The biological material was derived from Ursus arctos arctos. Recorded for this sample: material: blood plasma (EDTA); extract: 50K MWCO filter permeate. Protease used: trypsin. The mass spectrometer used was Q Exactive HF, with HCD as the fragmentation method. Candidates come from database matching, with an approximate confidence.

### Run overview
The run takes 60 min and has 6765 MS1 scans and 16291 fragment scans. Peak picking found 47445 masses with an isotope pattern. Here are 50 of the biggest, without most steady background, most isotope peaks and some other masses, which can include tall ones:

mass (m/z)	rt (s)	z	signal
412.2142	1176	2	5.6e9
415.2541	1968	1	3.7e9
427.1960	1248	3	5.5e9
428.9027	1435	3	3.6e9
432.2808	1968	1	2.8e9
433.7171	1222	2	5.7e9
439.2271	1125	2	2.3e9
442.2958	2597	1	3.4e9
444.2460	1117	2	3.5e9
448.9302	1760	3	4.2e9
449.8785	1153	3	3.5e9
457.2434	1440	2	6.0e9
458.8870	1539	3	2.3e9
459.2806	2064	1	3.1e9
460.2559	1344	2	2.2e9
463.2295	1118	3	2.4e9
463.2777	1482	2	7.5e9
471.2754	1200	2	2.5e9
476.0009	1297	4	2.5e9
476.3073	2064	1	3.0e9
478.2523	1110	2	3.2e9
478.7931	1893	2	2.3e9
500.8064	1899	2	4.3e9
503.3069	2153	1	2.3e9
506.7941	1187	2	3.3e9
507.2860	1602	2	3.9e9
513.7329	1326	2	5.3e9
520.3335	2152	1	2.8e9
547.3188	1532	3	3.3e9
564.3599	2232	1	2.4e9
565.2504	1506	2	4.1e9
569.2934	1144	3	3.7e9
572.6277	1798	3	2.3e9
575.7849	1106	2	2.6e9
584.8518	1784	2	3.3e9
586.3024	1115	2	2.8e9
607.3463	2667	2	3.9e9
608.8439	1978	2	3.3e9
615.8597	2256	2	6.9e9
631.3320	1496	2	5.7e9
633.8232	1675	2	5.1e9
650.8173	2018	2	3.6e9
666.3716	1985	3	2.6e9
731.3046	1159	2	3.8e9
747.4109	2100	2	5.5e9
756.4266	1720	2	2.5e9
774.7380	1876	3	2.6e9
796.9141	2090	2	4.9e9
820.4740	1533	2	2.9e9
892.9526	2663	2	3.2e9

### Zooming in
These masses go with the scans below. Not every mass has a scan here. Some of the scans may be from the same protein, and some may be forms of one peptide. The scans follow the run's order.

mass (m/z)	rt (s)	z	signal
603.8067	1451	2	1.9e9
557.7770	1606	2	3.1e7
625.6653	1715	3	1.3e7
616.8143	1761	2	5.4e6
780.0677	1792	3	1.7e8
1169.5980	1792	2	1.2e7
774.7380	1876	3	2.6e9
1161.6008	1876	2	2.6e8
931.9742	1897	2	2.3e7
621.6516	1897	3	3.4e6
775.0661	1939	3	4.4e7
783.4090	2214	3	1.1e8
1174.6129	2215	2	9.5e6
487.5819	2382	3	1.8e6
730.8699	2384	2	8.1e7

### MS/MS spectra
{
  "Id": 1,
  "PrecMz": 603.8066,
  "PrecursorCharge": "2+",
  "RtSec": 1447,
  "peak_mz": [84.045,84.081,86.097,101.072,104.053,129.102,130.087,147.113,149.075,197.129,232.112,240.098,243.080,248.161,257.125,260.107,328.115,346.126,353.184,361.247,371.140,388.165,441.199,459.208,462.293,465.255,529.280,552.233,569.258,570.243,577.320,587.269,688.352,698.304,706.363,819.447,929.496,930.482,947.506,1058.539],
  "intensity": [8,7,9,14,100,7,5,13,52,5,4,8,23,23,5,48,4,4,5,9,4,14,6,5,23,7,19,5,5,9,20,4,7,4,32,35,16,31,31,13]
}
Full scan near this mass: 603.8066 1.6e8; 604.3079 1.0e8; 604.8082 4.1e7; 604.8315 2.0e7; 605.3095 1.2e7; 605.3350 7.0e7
Candidate peptides:
* MQQLEDTLTK (firm)
Source protein: Alpha-1-antitrypsin (LOC103669781, A0A384CND2, Ursus maritimus)
Annotation: [(147.113, "y1"), (248.161, "y2"), (361.247, "y3"), (462.293, "y4"), (577.320, "y5"), (706.363, "y6"), (819.447, "y7"), (947.506, "y8"), (260.107, "b2"), (388.165, "b3"), (129.102, "y1-H2O"), (130.087, "y1-NH3"), (688.352, "y6-H2O"), (929.496, "y8-H2O"), (930.482, "y8-NH3"), (465.255, "y8-H2O^2+"), (1058.539, "y9-NH3"), (529.280, "y9-H2O^2+"), (243.080, "b2-NH3"), (371.140, "b3-NH3"), (232.112, "a2"), (257.125, "int(QQ)"), (328.115, "int(EDT-H2O)"), (346.126, "int(EDT)"), (459.208, "int(LEDT)"), (84.045, "Imm-E-H2O"), (84.081, "Imm-K-NH3"), (86.097, "Imm-L/I"), (101.072, "Imm-Q"), (104.053, "Imm-M")]

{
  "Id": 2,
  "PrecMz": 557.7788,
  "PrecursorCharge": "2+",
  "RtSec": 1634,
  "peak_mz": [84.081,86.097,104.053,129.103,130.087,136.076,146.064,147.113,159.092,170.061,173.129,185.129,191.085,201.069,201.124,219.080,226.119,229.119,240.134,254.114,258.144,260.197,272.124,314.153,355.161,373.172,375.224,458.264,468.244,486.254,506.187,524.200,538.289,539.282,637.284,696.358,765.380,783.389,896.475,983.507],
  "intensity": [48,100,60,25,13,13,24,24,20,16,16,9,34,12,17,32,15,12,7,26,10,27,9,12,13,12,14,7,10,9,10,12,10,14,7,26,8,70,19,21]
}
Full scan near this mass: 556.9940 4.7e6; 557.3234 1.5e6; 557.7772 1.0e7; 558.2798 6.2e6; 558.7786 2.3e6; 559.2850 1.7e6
Candidate peptides:
* MSISGTYDLK (firm)
Source protein: Alpha-1-antitrypsin (LOC103669781, A0A384CND2, Ursus maritimus)
Annotation: [(147.113, "y1"), (260.197, "y2"), (375.224, "y3"), (538.289, "y4"), (696.358, "y6"), (783.389, "y7"), (896.475, "y8"), (983.507, "y9"), (219.080, "b2"), (129.103, "y1-H2O"), (130.087, "y1-NH3"), (765.380, "y7-H2O"), (201.069, "b2-H2O"), (314.153, "b3-H2O"), (191.085, "a2"), (173.129, "int(SI-CO)"), (201.124, "int(SI)"), (229.119, "int(DL)"), (240.134, "int(ISG-H2O)"), (258.144, "int(ISG)"), (84.081, "Imm-K-NH3"), (86.097, "Imm-L/I"), (104.053, "Imm-M"), (136.076, "Imm-Y")]

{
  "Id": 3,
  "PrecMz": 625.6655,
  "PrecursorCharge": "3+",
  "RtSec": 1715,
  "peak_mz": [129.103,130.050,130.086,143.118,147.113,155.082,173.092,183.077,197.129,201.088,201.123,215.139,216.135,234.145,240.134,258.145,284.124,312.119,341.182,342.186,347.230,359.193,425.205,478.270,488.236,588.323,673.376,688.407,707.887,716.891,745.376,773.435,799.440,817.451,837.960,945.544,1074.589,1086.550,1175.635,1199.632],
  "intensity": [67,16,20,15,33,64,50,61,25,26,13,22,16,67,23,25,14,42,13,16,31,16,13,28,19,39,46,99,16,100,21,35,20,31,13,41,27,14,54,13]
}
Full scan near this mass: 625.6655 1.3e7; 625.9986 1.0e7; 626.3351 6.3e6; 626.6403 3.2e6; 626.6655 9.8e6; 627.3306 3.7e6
Candidate peptides:
* EAELSGITEKEPLMLSK (firm)
Source protein: Alpha-1-antitrypsin (LOC103669781, A0A384CND2, Ursus maritimus)
Annotation: [(147.113, "y1"), (234.145, "y2"), (347.230, "y3"), (478.270, "y4"), (688.407, "y6"), (817.451, "y7"), (945.544, "y8"), (1074.589, "y9"), (1175.635, "y10"), (588.323, "y10^2+"), (673.376, "y12^2+"), (716.891, "y13^2+"), (773.435, "y14^2+"), (837.960, "y15^2+"), (201.088, "b2"), (129.103, "y1-H2O"), (130.086, "y1-NH3"), (216.135, "y2-H2O"), (799.440, "y7-H2O"), (707.887, "y13-H2O^2+"), (183.077, "b2-H2O"), (312.119, "b3-H2O"), (425.205, "b4-H2O"), (173.092, "a2"), (197.129, "int(IT-H2O)"), (201.123, "int(LS)"), (215.139, "int(IT)"), (240.134, "int(EK-H2O)"), (258.145, "int(EK)"), (341.182, "int(TEK-H2O)"), (342.186, "int(PLM)"), (359.193, "int(TEK)"), (488.236, "int(TEKE)")]

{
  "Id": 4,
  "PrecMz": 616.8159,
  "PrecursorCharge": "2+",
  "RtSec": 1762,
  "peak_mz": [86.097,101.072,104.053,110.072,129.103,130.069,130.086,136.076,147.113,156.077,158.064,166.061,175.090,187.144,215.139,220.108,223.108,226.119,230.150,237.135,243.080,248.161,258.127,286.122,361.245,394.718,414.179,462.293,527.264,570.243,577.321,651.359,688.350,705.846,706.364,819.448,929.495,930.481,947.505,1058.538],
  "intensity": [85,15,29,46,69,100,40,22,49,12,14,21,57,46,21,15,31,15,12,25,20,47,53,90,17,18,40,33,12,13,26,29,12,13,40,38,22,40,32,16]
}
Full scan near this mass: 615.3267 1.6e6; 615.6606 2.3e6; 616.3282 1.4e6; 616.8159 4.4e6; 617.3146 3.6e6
Relative to scan 1, this peptide measures about 26.02 Da heavier. Shared peaks include that scan's y1, y2, y3, y4, y5, y6, y7 and y8. Shifted by that mass: that scan's b2 to 286.122, b3 to 414.179.
Candidate peptides:
* [+26.0157]-MQQLEDTLTK (good)
Source protein: Alpha-1-antitrypsin (LOC103669781, A0A384CND2, Ursus maritimus)
Annotation: [(147.113, "y1"), (248.161, "y2"), (361.245, "y3"), (462.293, "y4"), (577.321, "y5"), (706.364, "y6"), (819.448, "y7"), (947.505, "y8"), (158.064, "b1"), (286.122, "b2"), (414.179, "b3"), (527.264, "b4"), (129.103, "y1-H2O"), (130.086, "y1-NH3"), (230.150, "y2-H2O"), (688.350, "y6-H2O"), (929.495, "y8-H2O"), (930.481, "y8-NH3"), (1058.538, "y9-NH3"), (130.069, "a1"), (258.127, "a2"), (187.144, "int(TL-CO)"), (215.139, "int(TL)"), (86.097, "Imm-L/I"), (101.072, "Imm-Q"), (104.053, "Imm-M")]

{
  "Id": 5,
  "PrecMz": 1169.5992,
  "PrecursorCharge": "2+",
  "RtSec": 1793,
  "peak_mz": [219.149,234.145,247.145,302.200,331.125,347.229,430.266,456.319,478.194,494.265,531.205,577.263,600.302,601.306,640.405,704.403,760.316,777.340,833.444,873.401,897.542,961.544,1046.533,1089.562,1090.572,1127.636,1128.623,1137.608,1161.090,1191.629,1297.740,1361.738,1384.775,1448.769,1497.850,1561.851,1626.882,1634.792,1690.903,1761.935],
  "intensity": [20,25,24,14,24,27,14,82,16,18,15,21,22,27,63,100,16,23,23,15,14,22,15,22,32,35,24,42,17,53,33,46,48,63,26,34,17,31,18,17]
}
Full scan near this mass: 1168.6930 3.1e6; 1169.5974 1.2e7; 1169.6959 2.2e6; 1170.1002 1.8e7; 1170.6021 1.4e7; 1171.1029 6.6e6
Candidate peptides:
* VFSNEAELSGITEKEPLM[+15.9949]LSK (firm)
Source protein: Alpha-1-antitrypsin (LOC103669781, A0A384CND2, Ursus maritimus)
Annotation: [(234.145, "y2"), (347.229, "y3"), (494.265, "y4"), (704.403, "y6"), (833.444, "y7"), (961.544, "y8"), (1191.629, "y10"), (1361.738, "y12"), (1448.769, "y13"), (1561.851, "y14"), (1690.903, "y15"), (1761.935, "y16"), (1046.533, "y19^2+"), (247.145, "b2"), (577.263, "b5"), (777.340, "b7"), (1634.792, "b15"), (430.266, "y4-CH4SO"), (640.405, "y6-CH4SO"), (897.542, "y8-CH4SO"), (1127.636, "y10-CH4SO"), (1297.740, "y12-CH4SO"), (1384.775, "y13-CH4SO"), (1497.850, "y14-CH4SO"), (760.316, "b7-NH3"), (873.401, "b8-NH3"), (219.149, "a2"), (1161.090, "precursor-NH3^2+"), (331.125, "int(SNE)"), (478.194, "int(FSNE)")]

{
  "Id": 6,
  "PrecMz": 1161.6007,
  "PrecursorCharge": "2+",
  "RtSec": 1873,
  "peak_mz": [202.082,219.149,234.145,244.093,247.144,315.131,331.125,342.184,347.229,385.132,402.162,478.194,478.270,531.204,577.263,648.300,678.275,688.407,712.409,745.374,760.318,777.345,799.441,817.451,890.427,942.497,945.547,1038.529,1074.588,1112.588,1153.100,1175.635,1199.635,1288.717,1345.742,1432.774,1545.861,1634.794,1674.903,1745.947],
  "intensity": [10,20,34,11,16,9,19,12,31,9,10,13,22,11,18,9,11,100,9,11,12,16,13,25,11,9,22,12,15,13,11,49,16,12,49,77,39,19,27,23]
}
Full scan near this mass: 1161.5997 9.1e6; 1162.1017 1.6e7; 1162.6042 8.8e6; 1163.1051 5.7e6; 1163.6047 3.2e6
Relative to scan 5, the neutral mass is about 16.00 Da lighter. Recurring here: that scan's b2, b5, b7, b15, y2 and y3. Moved by the same mass: scan 5's y4 to 478.270, y6 to 688.407, y7 to 817.451, y8 to 945.547, y10 to 1175.635.
Candidate peptides:
* VFSNEAELSGITEKEPLMLSK (firm)
Source protein: Alpha-1-antitrypsin (LOC103669781, A0A384CND2, Ursus maritimus)
Annotation: [(234.145, "y2"), (347.229, "y3"), (478.270, "y4"), (688.407, "y6"), (817.451, "y7"), (945.547, "y8"), (1074.588, "y9"), (1175.635, "y10"), (1288.717, "y11"), (1345.742, "y12"), (1432.774, "y13"), (1545.861, "y14"), (1674.903, "y15"), (1745.947, "y16"), (1038.529, "y19^2+"), (247.144, "b2"), (577.263, "b5"), (648.300, "b6"), (777.345, "b7"), (890.427, "b8"), (1634.794, "b15"), (799.441, "y7-H2O"), (760.318, "b7-NH3"), (219.149, "a2"), (202.082, "int(SN)"), (244.093, "int(NE)"), (315.131, "int(NEA)"), (331.125, "int(SNE)"), (342.184, "int(PLM)"), (402.162, "int(SNEA)"), (478.194, "int(FSNE)")]

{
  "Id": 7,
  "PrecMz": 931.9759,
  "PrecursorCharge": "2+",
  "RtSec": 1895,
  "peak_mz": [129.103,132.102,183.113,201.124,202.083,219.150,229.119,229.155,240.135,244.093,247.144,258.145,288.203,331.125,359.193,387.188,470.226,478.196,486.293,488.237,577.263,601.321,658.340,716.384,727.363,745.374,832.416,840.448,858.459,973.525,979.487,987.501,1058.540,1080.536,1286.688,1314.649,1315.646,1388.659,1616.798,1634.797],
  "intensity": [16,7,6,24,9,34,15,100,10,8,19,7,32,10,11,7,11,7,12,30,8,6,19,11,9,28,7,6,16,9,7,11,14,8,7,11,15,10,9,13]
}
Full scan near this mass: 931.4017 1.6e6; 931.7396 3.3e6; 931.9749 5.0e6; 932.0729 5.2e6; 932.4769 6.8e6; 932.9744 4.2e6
Against scan 6, the neutral mass is about 459.25 Da lighter. Recurring here: scan 6's b2, b5 and b15. Moved by the same mass: scan 6's y6 to 229.155 (y2 here), y8 to 486.293 (y4 here), y10 to 716.384 (y6 here), y13 to 973.525 (y9 here), y16 to 1286.688 (y12 here).
Candidate peptides:
* VFSNEAELSGITEKEPL (good)
Source protein: Alpha-1-antitrypsin (LOC103669781, A0A384CND2, Ursus maritimus)
Annotation: [(132.102, "y1"), (229.155, "y2"), (486.293, "y4"), (716.384, "y6"), (973.525, "y9"), (1286.688, "y12"), (1616.798, "y15"), (247.144, "b2"), (577.263, "b5"), (1634.797, "b15"), (219.150, "a2"), (240.135, "int(LSG-H2O)"), (258.145, "int(LSG)"), (331.125, "int(SNE)"), (359.193, "int(TEK)"), (387.188, "int(EKE)"), (478.196, "int(FSNE)"), (488.237, "int(TEKE)")]

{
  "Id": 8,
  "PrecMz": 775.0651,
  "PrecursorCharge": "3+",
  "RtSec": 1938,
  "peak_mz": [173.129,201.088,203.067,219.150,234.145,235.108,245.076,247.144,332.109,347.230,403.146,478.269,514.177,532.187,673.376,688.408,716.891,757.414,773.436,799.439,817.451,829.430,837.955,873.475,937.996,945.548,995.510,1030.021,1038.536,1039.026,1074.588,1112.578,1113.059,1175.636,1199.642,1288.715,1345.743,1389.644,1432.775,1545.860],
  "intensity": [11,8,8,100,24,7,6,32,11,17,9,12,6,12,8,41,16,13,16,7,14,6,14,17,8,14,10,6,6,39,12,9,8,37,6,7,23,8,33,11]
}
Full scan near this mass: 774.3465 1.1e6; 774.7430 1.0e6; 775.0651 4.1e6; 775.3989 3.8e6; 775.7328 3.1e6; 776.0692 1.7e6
Compared with scan 6, the neutral mass is about 0.99 Da heavier. The peaks in common include scan 6's y7, y8, y9, y10, y11, y12, y13 and y14. Moved by the same mass, divided by the ion's charge: scan 6's y19^2+ to 1039.026.
Candidate peptides:
* VFSN[+0.9840]EAELSGITEKEPLMLSK (firm)
Source protein: Alpha-1-antitrypsin (LOC103669781, A0A384CND2, Ursus maritimus)
Annotation: [(234.145, "y2"), (347.230, "y3"), (478.269, "y4"), (688.408, "y6"), (817.451, "y7"), (945.548, "y8"), (1074.588, "y9"), (1175.636, "y10"), (1288.715, "y11"), (1345.743, "y12"), (673.376, "y12^2+"), (1432.775, "y13"), (716.891, "y13^2+"), (1545.860, "y14"), (773.436, "y14^2+"), (837.955, "y15^2+"), (873.475, "y16^2+"), (937.996, "y17^2+"), (995.510, "y18^2+"), (1039.026, "y19^2+"), (247.144, "b2"), (799.439, "y7-H2O"), (1030.021, "y19-H2O^2+"), (219.150, "a2"), (201.088, "int(EA)"), (203.067, "int(SN[+0.9840])"), (235.108, "int(FS)"), (245.076, "int(N[+0.9840]E)"), (332.109, "int(SN[+0.9840]E)"), (403.146, "int(SN[+0.9840]EA)")]

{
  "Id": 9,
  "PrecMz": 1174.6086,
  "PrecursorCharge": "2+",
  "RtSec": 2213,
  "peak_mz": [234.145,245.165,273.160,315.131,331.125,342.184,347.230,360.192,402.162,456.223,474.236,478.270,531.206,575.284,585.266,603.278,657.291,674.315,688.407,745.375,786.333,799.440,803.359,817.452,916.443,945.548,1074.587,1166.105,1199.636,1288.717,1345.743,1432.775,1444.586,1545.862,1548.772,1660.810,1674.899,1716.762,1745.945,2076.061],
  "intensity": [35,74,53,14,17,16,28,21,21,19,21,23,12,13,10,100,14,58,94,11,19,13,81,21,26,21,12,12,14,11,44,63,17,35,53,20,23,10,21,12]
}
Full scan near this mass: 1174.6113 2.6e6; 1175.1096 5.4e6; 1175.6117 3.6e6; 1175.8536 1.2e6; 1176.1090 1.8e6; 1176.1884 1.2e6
Against scan 6, the neutral mass is about 26.02 Da heavier. Shared peaks include scan 6's y8, y9, y11, y12, y13, y14, y15 and y16. Moved by the same mass: that scan's b2 to 273.160, b5 to 603.278, b6 to 674.315, b7 to 803.359, b8 to 916.443.
Candidate peptides:
* [+26.0157]-VFSNEAELSGITEKEPLMLSK (good)
Source protein: Alpha-1-antitrypsin (LOC103669781, A0A384CND2, Ursus maritimus)
Annotation: [(234.145, "y2"), (347.230, "y3"), (478.270, "y4"), (688.407, "y6"), (817.452, "y7"), (945.548, "y8"), (1074.587, "y9"), (1288.717, "y11"), (1345.743, "y12"), (1432.775, "y13"), (1545.862, "y14"), (1674.899, "y15"), (1745.945, "y16"), (2076.061, "y19"), (273.160, "b2"), (360.192, "b3"), (474.236, "b4"), (603.278, "b5"), (674.315, "b6"), (803.359, "b7"), (916.443, "b8"), (1660.810, "b15"), (799.440, "y7-H2O"), (342.184, "b3-H2O"), (456.223, "b4-H2O"), (585.266, "b5-H2O"), (657.291, "b6-NH3"), (786.333, "b7-NH3"), (245.165, "a2"), (575.284, "a5"), (1166.105, "precursor-NH3^2+"), (315.131, "int(NEA)"), (331.125, "int(SNE)"), (402.162, "int(SNEA)")]

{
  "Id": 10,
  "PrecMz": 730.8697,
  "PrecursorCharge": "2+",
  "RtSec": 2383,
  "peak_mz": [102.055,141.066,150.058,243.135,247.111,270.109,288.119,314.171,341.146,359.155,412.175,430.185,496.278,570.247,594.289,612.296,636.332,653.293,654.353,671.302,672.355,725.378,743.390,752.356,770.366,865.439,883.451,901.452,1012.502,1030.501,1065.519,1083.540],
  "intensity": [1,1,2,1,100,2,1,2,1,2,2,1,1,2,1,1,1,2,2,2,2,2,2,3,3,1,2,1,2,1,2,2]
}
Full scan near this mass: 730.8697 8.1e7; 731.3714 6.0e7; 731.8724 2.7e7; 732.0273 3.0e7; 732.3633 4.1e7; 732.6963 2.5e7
Candidate peptides:
* GTEAAGTTVLEAIPM (firm)
Source protein: Alpha-1-antitrypsin (LOC103669781, A0A384CND2, Ursus maritimus)
Annotation: [(150.058, "y1"), (247.111, "y2"), (288.119, "b3"), (359.155, "b4"), (430.185, "b5"), (901.452, "b10"), (1030.501, "b11"), (141.066, "b2-H2O"), (270.109, "b3-H2O"), (341.146, "b4-H2O"), (412.175, "b5-H2O"), (570.247, "b7-H2O"), (671.302, "b8-H2O"), (770.366, "b9-H2O"), (883.451, "b10-H2O"), (1012.502, "b11-H2O"), (1083.540, "b12-H2O"), (243.135, "int(LE)"), (314.171, "int(LEA)"), (102.055, "Imm-E")]

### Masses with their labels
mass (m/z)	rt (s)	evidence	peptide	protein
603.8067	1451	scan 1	MQQLEDTLTK	Alpha-1-antitrypsin (A0A384CND2)
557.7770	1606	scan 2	MSISGTYDLK	Alpha-1-antitrypsin (A0A384CND2)
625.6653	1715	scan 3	EAELSGITEKEPLMLSK	Alpha-1-antitrypsin (A0A384CND2)
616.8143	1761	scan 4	[+26.0157]-MQQLEDTLTK	Alpha-1-antitrypsin (A0A384CND2)
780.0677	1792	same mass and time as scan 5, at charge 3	VFSNEAELSGITEKEPLM[+15.9949]LSK	Alpha-1-antitrypsin (A0A384CND2)
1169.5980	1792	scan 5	VFSNEAELSGITEKEPLM[+15.9949]LSK	Alpha-1-antitrypsin (A0A384CND2)
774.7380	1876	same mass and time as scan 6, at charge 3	VFSNEAELSGITEKEPLMLSK	Alpha-1-antitrypsin (A0A384CND2)
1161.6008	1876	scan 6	VFSNEAELSGITEKEPLMLSK	Alpha-1-antitrypsin (A0A384CND2)
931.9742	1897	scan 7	VFSNEAELSGITEKEPL	Alpha-1-antitrypsin (A0A384CND2)
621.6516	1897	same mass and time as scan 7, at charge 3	VFSNEAELSGITEKEPL	Alpha-1-antitrypsin (A0A384CND2)
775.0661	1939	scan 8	VFSN[+0.9840]EAELSGITEKEPLMLSK	Alpha-1-antitrypsin (A0A384CND2)
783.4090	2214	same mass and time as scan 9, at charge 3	[+26.0157]-VFSNEAELSGITEKEPLMLSK	Alpha-1-antitrypsin (A0A384CND2)
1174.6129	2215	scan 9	[+26.0157]-VFSNEAELSGITEKEPLMLSK	Alpha-1-antitrypsin (A0A384CND2)
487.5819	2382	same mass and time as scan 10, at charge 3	GTEAAGTTVLEAIPM	Alpha-1-antitrypsin (A0A384CND2)
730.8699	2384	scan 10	GTEAAGTTVLEAIPM	Alpha-1-antitrypsin (A0A384CND2)

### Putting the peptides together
- Scans 1, 2, 3, 4, 5, 6, 7, 8, 9 and 10: 6 peptides of Alpha-1-antitrypsin (LOC103669781, A0A384CND2, Ursus maritimus). These scans cover residues 287-296, 318-327, 338-358 and 371-385 of its 421 residues.